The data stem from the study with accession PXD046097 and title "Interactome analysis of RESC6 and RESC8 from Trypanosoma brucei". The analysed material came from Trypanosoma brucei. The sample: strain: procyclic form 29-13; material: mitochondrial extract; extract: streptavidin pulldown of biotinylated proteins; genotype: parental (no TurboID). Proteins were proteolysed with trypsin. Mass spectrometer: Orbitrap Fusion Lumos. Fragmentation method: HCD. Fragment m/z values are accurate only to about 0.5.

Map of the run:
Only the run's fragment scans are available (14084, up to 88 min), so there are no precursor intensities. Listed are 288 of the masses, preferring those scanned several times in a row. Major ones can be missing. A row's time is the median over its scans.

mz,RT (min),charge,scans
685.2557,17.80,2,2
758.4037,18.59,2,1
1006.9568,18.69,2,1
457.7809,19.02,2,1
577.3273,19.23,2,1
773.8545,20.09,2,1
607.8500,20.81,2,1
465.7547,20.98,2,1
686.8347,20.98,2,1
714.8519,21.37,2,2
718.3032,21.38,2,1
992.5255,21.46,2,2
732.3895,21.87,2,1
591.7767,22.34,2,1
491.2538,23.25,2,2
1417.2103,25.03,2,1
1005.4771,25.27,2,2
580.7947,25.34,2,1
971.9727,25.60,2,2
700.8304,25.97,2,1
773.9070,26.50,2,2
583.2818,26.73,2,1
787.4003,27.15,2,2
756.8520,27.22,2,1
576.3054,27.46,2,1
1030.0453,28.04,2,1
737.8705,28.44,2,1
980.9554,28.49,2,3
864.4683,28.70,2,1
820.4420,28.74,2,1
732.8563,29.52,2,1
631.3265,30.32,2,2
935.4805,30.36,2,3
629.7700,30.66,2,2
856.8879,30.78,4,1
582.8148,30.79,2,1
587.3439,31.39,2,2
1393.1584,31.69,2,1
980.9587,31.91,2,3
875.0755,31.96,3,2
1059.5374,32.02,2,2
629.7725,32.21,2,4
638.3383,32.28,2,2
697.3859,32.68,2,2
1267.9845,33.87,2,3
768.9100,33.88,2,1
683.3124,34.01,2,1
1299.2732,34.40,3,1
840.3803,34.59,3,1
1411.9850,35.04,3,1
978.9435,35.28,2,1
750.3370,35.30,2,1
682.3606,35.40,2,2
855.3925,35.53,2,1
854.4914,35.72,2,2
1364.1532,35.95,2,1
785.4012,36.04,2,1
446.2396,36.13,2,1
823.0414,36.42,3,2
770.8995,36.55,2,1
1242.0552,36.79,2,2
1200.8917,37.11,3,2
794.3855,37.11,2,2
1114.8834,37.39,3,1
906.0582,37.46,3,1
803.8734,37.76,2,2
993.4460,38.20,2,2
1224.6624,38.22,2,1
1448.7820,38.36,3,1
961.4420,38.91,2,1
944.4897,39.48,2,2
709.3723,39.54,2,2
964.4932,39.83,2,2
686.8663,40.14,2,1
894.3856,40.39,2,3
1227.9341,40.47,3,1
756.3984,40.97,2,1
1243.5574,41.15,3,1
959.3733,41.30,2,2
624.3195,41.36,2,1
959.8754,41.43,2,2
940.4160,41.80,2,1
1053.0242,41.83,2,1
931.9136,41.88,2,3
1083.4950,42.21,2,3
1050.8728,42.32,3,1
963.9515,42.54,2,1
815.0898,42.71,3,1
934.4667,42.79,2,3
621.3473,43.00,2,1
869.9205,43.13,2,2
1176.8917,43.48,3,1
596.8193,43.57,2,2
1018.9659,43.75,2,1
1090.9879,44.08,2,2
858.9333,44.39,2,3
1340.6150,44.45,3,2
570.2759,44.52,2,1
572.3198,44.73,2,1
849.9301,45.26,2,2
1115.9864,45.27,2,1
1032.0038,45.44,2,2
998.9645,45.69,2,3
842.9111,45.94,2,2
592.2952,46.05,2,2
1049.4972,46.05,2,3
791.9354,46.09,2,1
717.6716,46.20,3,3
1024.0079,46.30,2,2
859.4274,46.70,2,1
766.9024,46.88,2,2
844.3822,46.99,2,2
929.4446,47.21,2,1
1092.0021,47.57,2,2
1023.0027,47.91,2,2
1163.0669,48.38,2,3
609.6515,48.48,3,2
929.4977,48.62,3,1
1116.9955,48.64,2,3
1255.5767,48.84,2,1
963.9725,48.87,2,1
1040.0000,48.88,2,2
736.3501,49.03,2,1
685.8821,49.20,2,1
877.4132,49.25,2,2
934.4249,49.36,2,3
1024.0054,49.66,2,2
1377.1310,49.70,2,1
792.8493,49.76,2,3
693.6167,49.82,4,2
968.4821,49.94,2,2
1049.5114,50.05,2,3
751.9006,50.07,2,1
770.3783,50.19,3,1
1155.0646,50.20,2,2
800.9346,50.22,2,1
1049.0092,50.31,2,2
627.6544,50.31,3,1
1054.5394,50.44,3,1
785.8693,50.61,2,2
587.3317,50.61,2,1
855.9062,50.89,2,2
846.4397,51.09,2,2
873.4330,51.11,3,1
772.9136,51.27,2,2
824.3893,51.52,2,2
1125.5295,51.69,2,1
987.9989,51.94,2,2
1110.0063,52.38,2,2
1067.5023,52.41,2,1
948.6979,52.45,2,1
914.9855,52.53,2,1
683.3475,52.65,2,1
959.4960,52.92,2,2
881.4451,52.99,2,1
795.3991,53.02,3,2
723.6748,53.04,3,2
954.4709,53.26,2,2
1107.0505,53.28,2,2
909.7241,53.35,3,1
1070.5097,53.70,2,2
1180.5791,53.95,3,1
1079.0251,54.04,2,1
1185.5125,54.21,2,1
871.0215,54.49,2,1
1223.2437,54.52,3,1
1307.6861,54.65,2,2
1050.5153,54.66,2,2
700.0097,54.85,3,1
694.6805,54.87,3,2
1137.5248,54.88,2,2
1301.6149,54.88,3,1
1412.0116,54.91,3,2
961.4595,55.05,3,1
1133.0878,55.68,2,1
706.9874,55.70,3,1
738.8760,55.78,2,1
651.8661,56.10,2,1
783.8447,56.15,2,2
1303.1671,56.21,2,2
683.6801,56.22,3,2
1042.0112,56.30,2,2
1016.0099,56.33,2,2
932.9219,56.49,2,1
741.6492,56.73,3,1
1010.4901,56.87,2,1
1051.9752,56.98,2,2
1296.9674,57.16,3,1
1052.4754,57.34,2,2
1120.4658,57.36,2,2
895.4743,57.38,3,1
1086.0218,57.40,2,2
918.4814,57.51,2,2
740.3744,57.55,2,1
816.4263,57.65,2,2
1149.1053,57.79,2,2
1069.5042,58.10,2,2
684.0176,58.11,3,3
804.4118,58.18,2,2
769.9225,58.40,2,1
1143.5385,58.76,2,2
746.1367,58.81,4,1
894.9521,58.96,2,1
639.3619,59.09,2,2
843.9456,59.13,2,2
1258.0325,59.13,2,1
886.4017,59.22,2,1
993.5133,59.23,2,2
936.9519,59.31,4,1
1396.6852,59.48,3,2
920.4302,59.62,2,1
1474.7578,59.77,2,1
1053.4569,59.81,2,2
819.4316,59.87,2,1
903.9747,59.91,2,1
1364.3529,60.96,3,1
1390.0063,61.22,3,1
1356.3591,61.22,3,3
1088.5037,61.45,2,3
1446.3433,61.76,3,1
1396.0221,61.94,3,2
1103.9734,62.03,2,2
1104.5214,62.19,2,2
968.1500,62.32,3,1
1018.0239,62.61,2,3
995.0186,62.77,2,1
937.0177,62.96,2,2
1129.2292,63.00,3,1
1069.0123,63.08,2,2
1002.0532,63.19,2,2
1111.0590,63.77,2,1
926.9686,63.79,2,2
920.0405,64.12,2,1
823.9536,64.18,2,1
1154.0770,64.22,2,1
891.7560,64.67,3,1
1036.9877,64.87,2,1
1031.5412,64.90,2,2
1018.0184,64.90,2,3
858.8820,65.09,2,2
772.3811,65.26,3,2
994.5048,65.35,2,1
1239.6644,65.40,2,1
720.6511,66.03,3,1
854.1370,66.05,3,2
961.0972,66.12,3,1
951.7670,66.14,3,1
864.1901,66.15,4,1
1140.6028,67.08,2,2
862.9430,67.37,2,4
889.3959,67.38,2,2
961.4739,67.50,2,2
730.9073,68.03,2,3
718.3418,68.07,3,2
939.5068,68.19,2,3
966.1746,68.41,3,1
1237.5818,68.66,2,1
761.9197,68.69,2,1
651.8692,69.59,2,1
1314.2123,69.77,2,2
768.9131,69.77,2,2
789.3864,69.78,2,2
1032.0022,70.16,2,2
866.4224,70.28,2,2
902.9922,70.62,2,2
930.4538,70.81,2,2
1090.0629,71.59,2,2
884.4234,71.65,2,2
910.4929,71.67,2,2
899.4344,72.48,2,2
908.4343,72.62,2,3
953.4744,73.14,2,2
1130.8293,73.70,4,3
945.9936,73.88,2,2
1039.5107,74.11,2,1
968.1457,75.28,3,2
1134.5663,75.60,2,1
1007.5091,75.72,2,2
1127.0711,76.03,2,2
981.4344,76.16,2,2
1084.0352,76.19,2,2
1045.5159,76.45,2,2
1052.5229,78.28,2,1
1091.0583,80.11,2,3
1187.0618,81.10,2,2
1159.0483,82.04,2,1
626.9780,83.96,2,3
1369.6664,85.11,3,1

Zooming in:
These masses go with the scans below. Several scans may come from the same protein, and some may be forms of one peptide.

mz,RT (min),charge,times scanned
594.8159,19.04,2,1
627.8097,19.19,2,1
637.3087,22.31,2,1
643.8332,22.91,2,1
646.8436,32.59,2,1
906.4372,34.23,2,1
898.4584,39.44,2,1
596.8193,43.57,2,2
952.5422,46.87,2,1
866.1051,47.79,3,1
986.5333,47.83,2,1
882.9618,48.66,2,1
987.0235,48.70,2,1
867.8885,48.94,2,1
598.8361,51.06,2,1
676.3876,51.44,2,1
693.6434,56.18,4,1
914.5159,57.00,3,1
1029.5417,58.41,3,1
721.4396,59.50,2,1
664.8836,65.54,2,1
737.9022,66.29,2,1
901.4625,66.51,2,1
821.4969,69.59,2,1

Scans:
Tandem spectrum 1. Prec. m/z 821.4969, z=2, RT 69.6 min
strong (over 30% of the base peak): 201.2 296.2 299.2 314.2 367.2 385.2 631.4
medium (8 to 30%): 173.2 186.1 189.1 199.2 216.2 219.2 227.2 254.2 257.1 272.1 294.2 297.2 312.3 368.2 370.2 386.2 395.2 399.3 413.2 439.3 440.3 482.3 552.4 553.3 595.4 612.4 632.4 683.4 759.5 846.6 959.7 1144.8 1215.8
Labelled peaks:
219.2: y2+
631.4: y6+
759.5: y7+
846.6: y8+
959.7: y9+
1144.8: y11+
1215.8: y12+
201.2: b2+
314.2: b3+
612.4: b6+
683.4: b7+
296.2: b3-H2O+
595.4: b6-NH3+
173.2: a2+
399.3: a4+
632.4: y6+ isotope
What it could be: {"LSLLANALSKPTLTSL": "99%"}

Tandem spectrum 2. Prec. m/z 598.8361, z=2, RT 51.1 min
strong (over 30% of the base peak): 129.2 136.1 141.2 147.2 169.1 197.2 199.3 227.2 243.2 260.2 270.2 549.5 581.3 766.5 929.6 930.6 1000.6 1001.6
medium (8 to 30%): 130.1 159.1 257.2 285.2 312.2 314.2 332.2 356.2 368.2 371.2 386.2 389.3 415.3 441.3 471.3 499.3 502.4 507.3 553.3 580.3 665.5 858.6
Labelled peaks:
147.2: y1+
260.2: y2+
389.3: y3+
502.4: y4+
665.5: y5+
766.5: y6+
929.6: y7+
1000.6: y8+
549.5: y9++
197.2: b2+
129.2: y1-H2O+
371.2: y3-H2O+
169.1: a2+
136.1: imm Y
930.6: y7+ isotope
1001.6: y8+ isotope
What it could be: {"VPAYTYLELK": "99%"}

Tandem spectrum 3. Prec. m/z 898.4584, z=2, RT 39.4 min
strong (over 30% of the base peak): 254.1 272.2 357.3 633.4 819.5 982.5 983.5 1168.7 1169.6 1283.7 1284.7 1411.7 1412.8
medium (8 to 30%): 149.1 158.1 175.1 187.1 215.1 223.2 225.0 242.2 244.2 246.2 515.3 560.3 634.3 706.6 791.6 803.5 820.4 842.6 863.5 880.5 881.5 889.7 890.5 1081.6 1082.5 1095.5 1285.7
Labelled peaks:
175.1: y1+
633.4: y5+
819.5: y7+
982.5: y8+
1081.6: y9+
1168.7: y10+
1283.7: y11+
1411.7: y12+
706.6: y12++
791.6: y14++
215.1: b2+
272.2: b3+
158.1: y1-NH3+
254.1: b3-H2O+
187.1: a2+
244.2: a3+
357.3: a4+
889.7: parent-H2O++
634.3: y5+ isotope
820.4: y7+ isotope
983.5: y8+ isotope
1082.5: y9+ isotope
1169.6: y10+ isotope
1284.7: y11+ isotope
1412.8: y12+ isotope
What it could be: {"ITGLKDSVYGEGLQC[Carbamidomethyl]R": "99%"}

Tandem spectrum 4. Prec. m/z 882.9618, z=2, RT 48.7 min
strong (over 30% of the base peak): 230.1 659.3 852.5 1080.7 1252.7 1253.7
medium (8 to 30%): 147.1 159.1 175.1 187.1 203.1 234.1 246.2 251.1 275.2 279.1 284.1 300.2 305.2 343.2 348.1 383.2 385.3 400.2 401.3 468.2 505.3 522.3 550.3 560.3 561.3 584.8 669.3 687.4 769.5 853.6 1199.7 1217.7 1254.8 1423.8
Labelled peaks:
175.1: y1+
468.2: y4+
852.5: y8+
1252.7: y12+
230.1: b2+
343.2: b3+
400.2: b4+
522.3: y5-NH3+
383.2: b4-NH3+
853.6: y8+ isotope
1253.7: y12+ isotope
What it could be: {"DNIGLPTTTPESAPVPR": "90%"}

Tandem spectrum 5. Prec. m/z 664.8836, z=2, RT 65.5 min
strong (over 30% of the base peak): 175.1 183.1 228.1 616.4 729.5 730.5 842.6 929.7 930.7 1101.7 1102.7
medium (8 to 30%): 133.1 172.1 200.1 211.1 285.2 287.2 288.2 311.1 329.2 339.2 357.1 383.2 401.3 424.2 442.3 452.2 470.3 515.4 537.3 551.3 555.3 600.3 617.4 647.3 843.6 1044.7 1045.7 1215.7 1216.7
Labelled peaks:
175.1: y1+
288.2: y2+
401.3: y3+
515.4: y4+
616.4: y5+
729.5: y6+
842.6: y7+
929.7: y8+
1044.7: y9+
1101.7: y10+
551.3: y10++
1215.7: y11+
228.1: b2+
285.2: b3+
600.3: b6+
211.1: b2-NH3+
383.2: b4-NH3+
470.3: b5-NH3+
200.1: a2+
617.4: y5+ isotope
730.5: y6+ isotope
843.6: y7+ isotope
930.7: y8+ isotope
1045.7: y9+ isotope
1102.7: y10+ isotope
1216.7: y11+ isotope
What it could be: {"LNGDSLLTNILR": "99%"}

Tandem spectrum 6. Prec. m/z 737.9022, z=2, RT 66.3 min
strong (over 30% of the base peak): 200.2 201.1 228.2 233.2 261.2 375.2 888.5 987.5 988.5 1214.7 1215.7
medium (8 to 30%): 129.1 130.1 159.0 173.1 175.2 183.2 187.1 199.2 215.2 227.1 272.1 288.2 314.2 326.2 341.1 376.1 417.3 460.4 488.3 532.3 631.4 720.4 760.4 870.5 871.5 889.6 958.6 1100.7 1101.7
Labelled peaks:
175.2: y1+
288.2: y2+
417.3: y3+
532.3: y4+
631.4: y5+
760.4: y6+
888.5: y7+
987.5: y8+
1100.7: y9+
1214.7: y10+
261.2: b2+
375.2: b3+
488.3: b4+
870.5: y7-H2O+
871.5: y7-NH3+
233.2: a2+
460.4: a4+
376.1: b3+ isotope
889.6: y7+ isotope
988.5: y8+ isotope
1101.7: y9+ isotope
1215.7: y10+ isotope
What it could be: {"FINIVQEVDEIR": "99%"}

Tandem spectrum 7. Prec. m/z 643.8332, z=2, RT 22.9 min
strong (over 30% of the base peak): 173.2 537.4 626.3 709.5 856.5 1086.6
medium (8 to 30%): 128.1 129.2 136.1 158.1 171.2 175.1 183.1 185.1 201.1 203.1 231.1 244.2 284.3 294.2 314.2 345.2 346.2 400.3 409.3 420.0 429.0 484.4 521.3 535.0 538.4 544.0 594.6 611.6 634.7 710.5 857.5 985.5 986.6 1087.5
Labelled peaks:
244.2: y2+
400.3: y3+
537.4: y4+
709.5: y6+
856.5: y7+
429.0: y7++
985.5: y8+
1086.6: y9+
544.0: y9++
594.6: y10++
201.1: b2+
129.2: y1-H2O+
484.4: y8-H2O++
535.0: y9-H2O++
183.1: b2-H2O+
284.3: b3-H2O+
173.2: a2+
634.7: parent-H2O++
538.4: y4+ isotope
710.5: y6+ isotope
857.5: y7+ isotope
986.6: y8+ isotope
1087.5: y9+ isotope
What it could be: {"VTTEFGDHRPK": "99%"}

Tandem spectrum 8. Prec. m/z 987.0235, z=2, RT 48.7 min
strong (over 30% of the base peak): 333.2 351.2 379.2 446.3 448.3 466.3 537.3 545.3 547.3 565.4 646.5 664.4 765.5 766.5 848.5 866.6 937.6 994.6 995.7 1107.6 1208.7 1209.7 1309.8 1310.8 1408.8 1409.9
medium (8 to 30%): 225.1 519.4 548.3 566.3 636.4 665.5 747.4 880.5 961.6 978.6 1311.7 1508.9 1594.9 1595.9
Labelled peaks:
333.2: y3+
446.3: y4+
545.3: y5+
880.5: y8+
937.6: y9+
994.6: y10+
1107.6: y11+
1208.7: y12+
1309.8: y13+
1408.8: y14+
1594.9: y16+
379.2: b4+
466.3: b5+
565.4: b6+
664.4: b7+
448.3: b5-H2O+
646.5: b7-H2O+
848.5: b9-H2O+
961.6: b10-H2O+
537.3: a6+
636.4: a7+
547.3: b6-H2O+ or b12++
747.4: b8-H2O+ or y7-H2O+
765.5: y7+ or b8+
866.6: b9+ or y17++
566.3: b6+ isotope
665.5: b7+ isotope
995.7: y10+ isotope
1209.7: y12+ isotope
1310.8: y13+ isotope
1409.9: y14+ isotope
1595.9: y16+ isotope
What it could be: {"LGAHSVVTTLGGN[Deamidated]GYVIGEK": "90%"}

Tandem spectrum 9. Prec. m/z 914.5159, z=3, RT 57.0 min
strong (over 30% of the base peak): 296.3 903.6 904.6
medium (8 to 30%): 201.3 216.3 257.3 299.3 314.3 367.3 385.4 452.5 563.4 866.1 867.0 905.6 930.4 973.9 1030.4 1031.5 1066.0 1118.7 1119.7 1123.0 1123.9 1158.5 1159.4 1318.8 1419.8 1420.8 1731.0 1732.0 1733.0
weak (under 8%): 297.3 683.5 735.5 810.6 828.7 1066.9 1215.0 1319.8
Compared with scan 1, this peptide measures about 1099.55 Da heavier. Recurring here: scan 1's b2+, b3+ and b7+. Shifted by that mass: that scan's y2+ to 1318.8 (y13+ here), y6+ to 1731.0 (y17+ here).
Labelled peaks:
563.4: y5+
735.5: y7+
903.6: y9+
452.5: y9++
1031.5: y10+
1118.7: y11+
1318.8: y13+
1419.8: y14+
1731.0: y17+
866.1: y17++
930.4: y18++
973.9: y19++
1030.4: y20++
1066.0: y21++
1123.0: y22++
1158.5: y23++
1215.0: y24++
201.3: b2+
314.3: b3+
683.5: b7+
296.3: b3-H2O+
904.6: y9+ isotope
1119.7: y11+ isotope
1319.8: y13+ isotope
1420.8: y14+ isotope
1732.0: y17+ isotope
What it could be: {"LSLLANALSKPTLTSLSKPAGDMVASR": "99%"}

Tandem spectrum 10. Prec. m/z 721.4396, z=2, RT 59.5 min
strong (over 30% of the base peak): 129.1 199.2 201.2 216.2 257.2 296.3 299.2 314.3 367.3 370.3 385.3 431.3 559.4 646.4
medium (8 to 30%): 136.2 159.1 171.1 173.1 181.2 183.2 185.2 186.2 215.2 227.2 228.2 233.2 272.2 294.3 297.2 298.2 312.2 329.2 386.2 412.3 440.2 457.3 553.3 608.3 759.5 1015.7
Compared with scan 1, this peptide measures about 200.11 Da lighter. Shared peaks include that scan's b2+ and b3+. Shifted by that mass: that scan's y6+ to 431.3 (y4+ here), y7+ to 559.4 (y5+ here), y8+ to 646.4 (y6+ here), y9+ to 759.5 (y7+ here), y12+ to 1015.7 (y10+ here).
Labelled peaks:
233.2: y2+
431.3: y4+
559.4: y5+
646.4: y6+
759.5: y7+
1015.7: y10+
201.2: b2+
314.3: b3+
215.2: y2-H2O+
183.2: b2-H2O+
296.3: b3-H2O+
173.1: a2+
What it could be: {"LSLLANALSKPTLT": "99%"}

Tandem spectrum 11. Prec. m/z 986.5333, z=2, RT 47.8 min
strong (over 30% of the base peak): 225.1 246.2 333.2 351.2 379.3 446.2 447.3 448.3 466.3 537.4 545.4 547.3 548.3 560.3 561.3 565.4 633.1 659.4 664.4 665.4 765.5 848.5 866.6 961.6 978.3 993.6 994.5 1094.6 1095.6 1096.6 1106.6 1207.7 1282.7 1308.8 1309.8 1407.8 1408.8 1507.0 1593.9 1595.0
Against scan 8, the neutral mass is about 0.98 Da lighter. The peaks in common include scan 8's b4+, b5+, b6+, b7+, y3+, y4+ and y5+.
Labelled peaks:
333.2: y3+
446.2: y4+
545.4: y5+
993.6: y10+
1106.6: y11+
1207.7: y12+
1308.8: y13+
1407.8: y14+
1507.0: y15+
1593.9: y16+
379.3: b4+
466.3: b5+
565.4: b6+
664.4: b7+
866.6: b9+
633.1: b14++
448.3: b5-H2O+
848.5: b9-H2O+
961.6: b10-H2O+
537.4: a6+
547.3: b6-H2O+ or b12++
765.5: y7+ or b8+
447.3: y4+ isotope
665.4: b7+ isotope
994.5: y10+ isotope
1309.8: y13+ isotope
What it could be: {"LGAHSVVTTLGGNGYVIGEK": "99%"}

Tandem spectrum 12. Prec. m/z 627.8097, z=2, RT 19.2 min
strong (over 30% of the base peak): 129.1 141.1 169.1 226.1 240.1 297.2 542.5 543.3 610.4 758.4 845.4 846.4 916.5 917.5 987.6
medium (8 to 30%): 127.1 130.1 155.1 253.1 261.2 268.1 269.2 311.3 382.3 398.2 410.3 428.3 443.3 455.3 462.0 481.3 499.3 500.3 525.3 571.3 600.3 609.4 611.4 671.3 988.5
Labelled peaks:
261.2: y2+
398.2: y3+
455.3: y4+
542.5: y5+
671.3: y6+
758.4: y7+
845.4: y8+
916.5: y9+
987.6: y10+
571.3: y12++
268.1: b3+
410.3: b5+
129.1: y1-H2O+
525.3: y5-NH3+
240.1: a3+
311.3: a4+
382.3: a5+
846.4: y8+ isotope
917.5: y9+ isotope
988.5: y10+ isotope
What it could be: {"LGPAASSESGHNK": "99%"}

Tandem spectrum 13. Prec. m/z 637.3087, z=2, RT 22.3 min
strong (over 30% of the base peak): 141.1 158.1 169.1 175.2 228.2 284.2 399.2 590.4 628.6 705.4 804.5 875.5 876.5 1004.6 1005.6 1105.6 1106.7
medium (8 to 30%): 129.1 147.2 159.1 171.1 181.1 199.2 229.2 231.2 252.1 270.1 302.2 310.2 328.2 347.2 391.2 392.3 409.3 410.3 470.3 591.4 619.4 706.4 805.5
Labelled peaks:
175.2: y1+
347.2: y3+
590.4: y5+
705.4: y6+
804.5: y7+
875.5: y8+
1004.6: y9+
1105.6: y10+
169.1: b2+
270.1: b3+
399.2: b4+
470.3: b5+
228.2: y2-H2O+
252.1: b3-H2O+
141.1: a2+
628.6: parent-H2O++
591.4: y5+ isotope
706.4: y6+ isotope
805.5: y7+ isotope
876.5: y8+ isotope
1005.6: y9+ isotope
1106.7: y10+ isotope
What it could be: {"APTEAVDNETAR": "99%"}

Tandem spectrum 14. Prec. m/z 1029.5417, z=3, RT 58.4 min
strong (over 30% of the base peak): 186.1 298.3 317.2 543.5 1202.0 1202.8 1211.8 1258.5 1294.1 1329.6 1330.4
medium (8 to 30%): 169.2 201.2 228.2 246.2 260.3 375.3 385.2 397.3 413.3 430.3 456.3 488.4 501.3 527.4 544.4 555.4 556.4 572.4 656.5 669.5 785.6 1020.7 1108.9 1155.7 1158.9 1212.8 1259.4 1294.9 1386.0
Labelled peaks:
246.2: y2+
375.3: y3+
543.5: y5+
656.5: y6+
785.6: y7+
1211.8: y11+
1108.9: y20++
1202.0: y22++
1258.5: y23++
1294.1: y24++
1329.6: y25++
1386.0: y26++
186.1: b2+
317.2: b3+
430.3: b4+
501.3: b5+
572.4: b6+
1155.7: b11+
228.2: y2-H2O+
169.2: b2-NH3+
413.3: b4-NH3+
555.4: b6-NH3+
1212.8: y11+ isotope
What it could be: {"ANMIAAISVQRPGTQSSYPTLDELPAEVK": "99%"}

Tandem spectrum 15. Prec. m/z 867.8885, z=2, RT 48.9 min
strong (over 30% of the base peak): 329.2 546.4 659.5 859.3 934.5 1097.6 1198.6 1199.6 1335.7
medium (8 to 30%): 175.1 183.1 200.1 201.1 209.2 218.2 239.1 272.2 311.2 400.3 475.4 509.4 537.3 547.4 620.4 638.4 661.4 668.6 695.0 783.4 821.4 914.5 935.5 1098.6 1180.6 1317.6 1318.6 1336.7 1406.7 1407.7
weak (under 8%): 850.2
Labelled peaks:
175.1: y1+
475.4: y3+
546.4: y4+
661.4: y5+
821.4: y6+
934.5: y7+
1097.6: y8+
1198.6: y9+
1335.7: y10+
668.6: y10++
1406.7: y11+
201.1: b2+
329.2: b3+
400.3: b4+
537.3: b5+
638.4: b6+
914.5: b8+
272.2: y2-NH3+
1180.6: y9-H2O+
1317.6: y10-H2O+
659.5: y10-H2O++
695.0: y11-H2O++
183.1: b2-H2O+
311.2: b3-H2O+
620.4: b6-H2O+
783.4: b7-H2O+
509.4: a5+
859.3: parent-H2O++
547.4: y4+ isotope
935.5: y7+ isotope
1098.6: y8+ isotope
1199.6: y9+ isotope
1336.7: y10+ isotope
1407.7: y11+ isotope
What it could be: {"[Acetyl]-SAQAHTYLC[Carbamidomethyl]DAWNR": "99%"}

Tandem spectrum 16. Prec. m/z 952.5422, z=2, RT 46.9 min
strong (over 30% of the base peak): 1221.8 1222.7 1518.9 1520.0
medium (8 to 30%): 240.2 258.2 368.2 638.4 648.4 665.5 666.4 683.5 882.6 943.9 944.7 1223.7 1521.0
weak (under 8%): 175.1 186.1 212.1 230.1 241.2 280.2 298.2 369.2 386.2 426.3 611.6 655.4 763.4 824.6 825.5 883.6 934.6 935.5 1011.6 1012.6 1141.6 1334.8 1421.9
Labelled peaks:
175.1: y1+
825.5: y8+
882.6: y9+
1011.6: y10+
1221.8: y12+
611.6: y12++
1334.8: y13+
1421.9: y14+
1518.9: y15+
258.2: b2+
386.2: b3+
683.5: b6+
638.4: b12++
240.2: b2-H2O+
368.2: b3-H2O+
665.5: b6-H2O+
763.4: b7-NH3+
230.1: a2+
655.4: a6+
943.9: parent-H2O++
883.6: y9+ isotope
1012.6: y10+ isotope
1222.7: y12+ isotope
1520.0: y15+ isotope
What it could be: {"QEKPSIPIEGPVAVQGVR": "99%"}

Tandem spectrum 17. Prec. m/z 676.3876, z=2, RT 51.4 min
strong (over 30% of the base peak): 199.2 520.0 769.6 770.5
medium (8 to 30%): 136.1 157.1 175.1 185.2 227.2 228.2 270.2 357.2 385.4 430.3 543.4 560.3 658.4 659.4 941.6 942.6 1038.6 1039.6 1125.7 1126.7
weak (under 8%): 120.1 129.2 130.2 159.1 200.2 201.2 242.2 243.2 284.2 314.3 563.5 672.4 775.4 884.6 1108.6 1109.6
Labelled peaks:
175.1: y1+
430.3: y4+
543.4: y5+
672.4: y6+
769.6: y7+
385.4: y7++
884.6: y8+
941.6: y9+
1038.6: y10+
520.0: y10++
1125.7: y11+
563.5: y11++
227.2: b2+
314.3: b3+
157.1: y1-H2O+
270.2: y2-H2O+
1108.6: y11-NH3+
199.2: a2+
770.5: y7+ isotope
942.6: y9+ isotope
1039.6: y10+ isotope
1126.7: y11+ isotope
What it could be: {"LISPGDPELAALR": "99%"}

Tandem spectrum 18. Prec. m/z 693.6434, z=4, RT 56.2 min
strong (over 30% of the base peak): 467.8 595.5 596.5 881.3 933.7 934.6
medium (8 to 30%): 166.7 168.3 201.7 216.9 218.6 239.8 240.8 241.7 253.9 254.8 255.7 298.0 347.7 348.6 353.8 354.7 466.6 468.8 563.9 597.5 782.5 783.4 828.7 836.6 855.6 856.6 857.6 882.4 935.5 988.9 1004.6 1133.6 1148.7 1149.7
Labelled peaks:
216.9: y4++
836.6: y8+
933.7: y9+
1148.7: y11+
881.3: y17++
988.9: y19++
934.6: y9+ isotope
1149.7: y11+ isotope
What it could be: {"LSLLANALSKPTLTSLSKPTGDMVASR": "90%"}

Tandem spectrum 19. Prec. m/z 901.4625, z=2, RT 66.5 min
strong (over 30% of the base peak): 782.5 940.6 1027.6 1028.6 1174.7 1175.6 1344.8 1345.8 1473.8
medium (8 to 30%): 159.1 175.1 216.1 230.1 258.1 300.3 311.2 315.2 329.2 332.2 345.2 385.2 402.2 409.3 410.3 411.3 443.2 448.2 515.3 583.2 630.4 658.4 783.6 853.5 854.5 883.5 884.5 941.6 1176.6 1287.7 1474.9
Labelled peaks:
175.1: y1+
409.3: y3+
782.5: y6+
853.5: y7+
940.6: y8+
1027.6: y9+
1174.7: y10+
1287.7: y11+
1344.8: y12+
1473.8: y13+
329.2: b3+
515.3: b5+
311.2: b3-H2O+
783.6: y6+ isotope
854.5: y7+ isotope
941.6: y8+ isotope
1028.6: y9+ isotope
1175.6: y10+ isotope
1345.8: y12+ isotope
1474.9: y13+ isotope
What it could be: {"ISQEGLFSSAPYIFSR": "99%"}

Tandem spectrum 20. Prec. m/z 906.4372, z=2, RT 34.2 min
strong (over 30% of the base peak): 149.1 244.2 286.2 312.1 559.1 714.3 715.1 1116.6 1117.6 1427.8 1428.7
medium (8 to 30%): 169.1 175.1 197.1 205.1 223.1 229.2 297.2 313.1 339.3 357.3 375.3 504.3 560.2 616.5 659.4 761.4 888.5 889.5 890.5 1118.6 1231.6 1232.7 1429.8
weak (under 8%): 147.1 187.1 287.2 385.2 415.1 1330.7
Labelled peaks:
175.1: y1+
375.3: y3+
504.3: y4+
761.4: y6+
890.5: y7+
1116.6: y9+
559.1: y9++
1231.6: y10+
616.5: y10++
1330.7: y11+
1427.8: y12+
714.3: y12++
229.2: b2+
286.2: b3+
385.2: b4+
357.3: a4+ or y3-H2O+
1117.6: y9+ isotope
1232.7: y10+ isotope
1428.7: y12+ isotope
What it could be: {"LDGVPVDPEEKEEAER": "99%"}

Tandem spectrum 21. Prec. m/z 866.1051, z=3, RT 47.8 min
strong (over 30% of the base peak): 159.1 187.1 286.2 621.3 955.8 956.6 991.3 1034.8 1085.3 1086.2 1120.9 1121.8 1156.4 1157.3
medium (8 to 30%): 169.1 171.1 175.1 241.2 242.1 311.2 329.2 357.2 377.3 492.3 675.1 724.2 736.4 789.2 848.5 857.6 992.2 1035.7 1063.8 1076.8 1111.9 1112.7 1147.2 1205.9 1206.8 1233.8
Labelled peaks:
175.1: y1+
377.3: y3+
492.3: y4+
621.3: y5+
311.2: y5++
736.4: y6+
675.1: y11++
789.2: y13++
857.6: y14++
955.8: y16++
991.3: y17++
1034.8: y18++
1085.3: y19++
1120.9: y20++
1156.4: y21++
1205.9: y22++
187.1: b2+
286.2: b3+
357.2: b4+
848.5: y14-H2O++
1147.2: y21-H2O++
169.1: b2-H2O+
159.1: a2+
329.2: a4+
What it could be: {"SVVAATSAPVHLDVLREDDEDTTR": "99%"}

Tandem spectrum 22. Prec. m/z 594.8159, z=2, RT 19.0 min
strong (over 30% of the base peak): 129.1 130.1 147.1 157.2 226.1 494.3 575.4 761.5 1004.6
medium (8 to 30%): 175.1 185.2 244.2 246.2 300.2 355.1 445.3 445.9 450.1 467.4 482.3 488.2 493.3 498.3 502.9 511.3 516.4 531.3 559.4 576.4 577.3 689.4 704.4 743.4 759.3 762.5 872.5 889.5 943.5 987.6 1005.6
Labelled peaks:
147.1: y1+
246.2: y2+
488.2: y6+
575.4: y7+
704.4: y8+
761.5: y9+
889.5: y10+
445.3: y10++
1004.6: y11+
502.9: y11++
559.4: y12++
185.2: b2+
300.2: b3+
872.5: b10+
943.5: b11+
129.1: y1-H2O+
743.4: y9-H2O+
467.4: b5-H2O+
157.2: a2+
576.4: y7+ isotope
762.5: y9+ isotope
1005.6: y11+ isotope
What it could be: {"ALDKGESGGGAVK": "99%"}

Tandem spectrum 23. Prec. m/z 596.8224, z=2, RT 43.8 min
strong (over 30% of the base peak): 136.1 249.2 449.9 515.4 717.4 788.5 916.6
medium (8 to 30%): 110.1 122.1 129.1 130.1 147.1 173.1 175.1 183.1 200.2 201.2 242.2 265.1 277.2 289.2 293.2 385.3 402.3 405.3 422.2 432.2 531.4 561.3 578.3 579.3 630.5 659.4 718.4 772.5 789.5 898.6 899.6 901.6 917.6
Labelled peaks:
175.1: y1+
289.2: y2+
402.3: y3+
515.4: y4+
630.5: y5+
717.4: y6+
788.5: y7+
916.6: y8+
277.2: b2+
405.3: b3+
385.3: y3-NH3+
898.6: y8-H2O+
449.9: y8-H2O++
249.2: a2+
718.4: y6+ isotope
789.5: y7+ isotope
917.6: y8+ isotope
What it could be: {"YLQASDIINR": "99%"}

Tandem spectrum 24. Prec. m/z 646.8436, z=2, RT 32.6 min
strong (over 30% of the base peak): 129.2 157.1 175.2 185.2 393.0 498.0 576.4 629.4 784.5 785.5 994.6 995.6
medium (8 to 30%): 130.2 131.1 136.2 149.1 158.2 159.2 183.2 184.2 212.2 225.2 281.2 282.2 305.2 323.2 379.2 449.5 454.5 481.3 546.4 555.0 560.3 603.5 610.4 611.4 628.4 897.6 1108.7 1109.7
Labelled peaks:
175.2: y1+
576.4: y5+
784.5: y7+
393.0: y7++
897.6: y8+
449.5: y8++
994.6: y9+
498.0: y9++
1108.7: y10+
555.0: y10++
603.5: y11++
185.2: b2+
281.2: b3-H2O+
282.2: b3-NH3+
379.2: b4-NH3+
628.4: b6-H2O+
157.1: a2+
481.3: a5+
629.4: b6-NH3+ or y6-H2O+
785.5: y7+ isotope
995.6: y9+ isotope
1109.7: y10+ isotope
What it could be: {"SPNPLHASNTVR": "99%"}

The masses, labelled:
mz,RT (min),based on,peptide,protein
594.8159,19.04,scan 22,ALDKGESGGGAVK,Tb07.22O10.130
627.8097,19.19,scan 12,LGPAASSESGHNK,C-CAP/cofactor C-like domain-containing protein (Q388J8)
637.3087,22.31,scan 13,APTEAVDNETAR,Nodulin-like domain-containing protein (Q385G4)
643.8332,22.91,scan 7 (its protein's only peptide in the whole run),VTTEFGDHRPK,Tb03.28C22.890 (rests on one peptide)
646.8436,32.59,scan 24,SPNPLHASNTVR,Gim5A protein (Q38DN1)
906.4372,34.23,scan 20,LDGVPVDPEEKEEAER,Dynein axonemal light chain 1 (Q385K0)
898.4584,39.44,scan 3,ITGLKDSVYGEGLQC[Carbamidomethyl]R,Tb08.4A8.510
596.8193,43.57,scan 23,YLQASDIINR,Tb07.22O10.130
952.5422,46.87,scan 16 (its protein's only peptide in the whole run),QEKPSIPIEGPVAVQGVR,Tb03.48O8.610 (rests on one peptide)
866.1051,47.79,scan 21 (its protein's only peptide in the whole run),SVVAATSAPVHLDVLREDDEDTTR,"Leucine-rich repeat protein (LRRP), putative (Q382S6) (rests on one peptide)"
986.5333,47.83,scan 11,LGAHSVVTTLGGNGYVIGEK,Ribokinase (Q387E8)
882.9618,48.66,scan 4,DNIGLPTTTPESAPVPR,C-CAP/cofactor C-like domain-containing protein (Q388J8)
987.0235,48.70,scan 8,LGAHSVVTTLGGN[Deamidated]GYVIGEK,Ribokinase (Q387E8)
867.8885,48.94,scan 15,[Acetyl]-SAQAHTYLC[Carbamidomethyl]DAWNR,Gim5A protein (Q38DN1)
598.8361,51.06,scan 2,VPAYTYLELK,Gim5A protein (Q38DN1)
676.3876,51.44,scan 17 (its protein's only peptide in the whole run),LISPGDPELAALR,IC97/Casc1 N-terminal domain-containing protein (Q57ZZ4) (rests on one peptide)
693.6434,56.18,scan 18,LSLLANALSKPTLTSLSKPTGDMVASR,Gim5A protein (Q38DN1)
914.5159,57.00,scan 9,LSLLANALSKPTLTSLSKPAGDMVASR,a variant or close relative of Gim5A protein (Q38DN1)
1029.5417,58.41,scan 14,ANMIAAISVQRPGTQSSYPTLDELPAEVK,Ribokinase (Q387E8)
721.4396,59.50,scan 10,LSLLANALSKPTLT,Gim5A protein (Q38DN1)
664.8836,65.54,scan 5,LNGDSLLTNILR,Nodulin-like domain-containing protein (Q385G4)
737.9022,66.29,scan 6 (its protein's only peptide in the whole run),FINIVQEVDEIR,Tb03.27C5.750 (rests on one peptide)
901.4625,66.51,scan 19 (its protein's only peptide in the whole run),ISQEGLFSSAPYIFSR,Tb03.25B21.30 (rests on one peptide)
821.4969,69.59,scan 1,LSLLANALSKPTLTSL,Gim5A protein (Q38DN1)

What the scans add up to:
- Scans 1, 2, 9, 10, 15, 18 and 24: 7 peptides of Gim5A protein (Tb09.211.2730, Q38DN1) or of its close relatives.
- Scans 4 and 12: 2 peptides of C-CAP/cofactor C-like domain-containing protein (Tb10.61.2870, Q388J8). These scans cover residues 138-154 and 354-366 of its 463 residues.
- Scans 5 and 13: 2 peptides of Nodulin-like domain-containing protein (Tb11.02.3860, Q385G4). These scans cover residues 336-347 and 421-432 of its 643 residues.
- Scans 8, 11 and 14: 2 peptides of Ribokinase (Tb11.03.0090, Q387E8). These scans cover residues 237-256 and 301-329 of its 333 residues.
- Scans 22 and 23: 2 peptides of Mitochondrial import inner membrane translocase subunit (Tb07.22O10.130, Q57XQ4). These scans cover residues 51-73 of its 78 residues.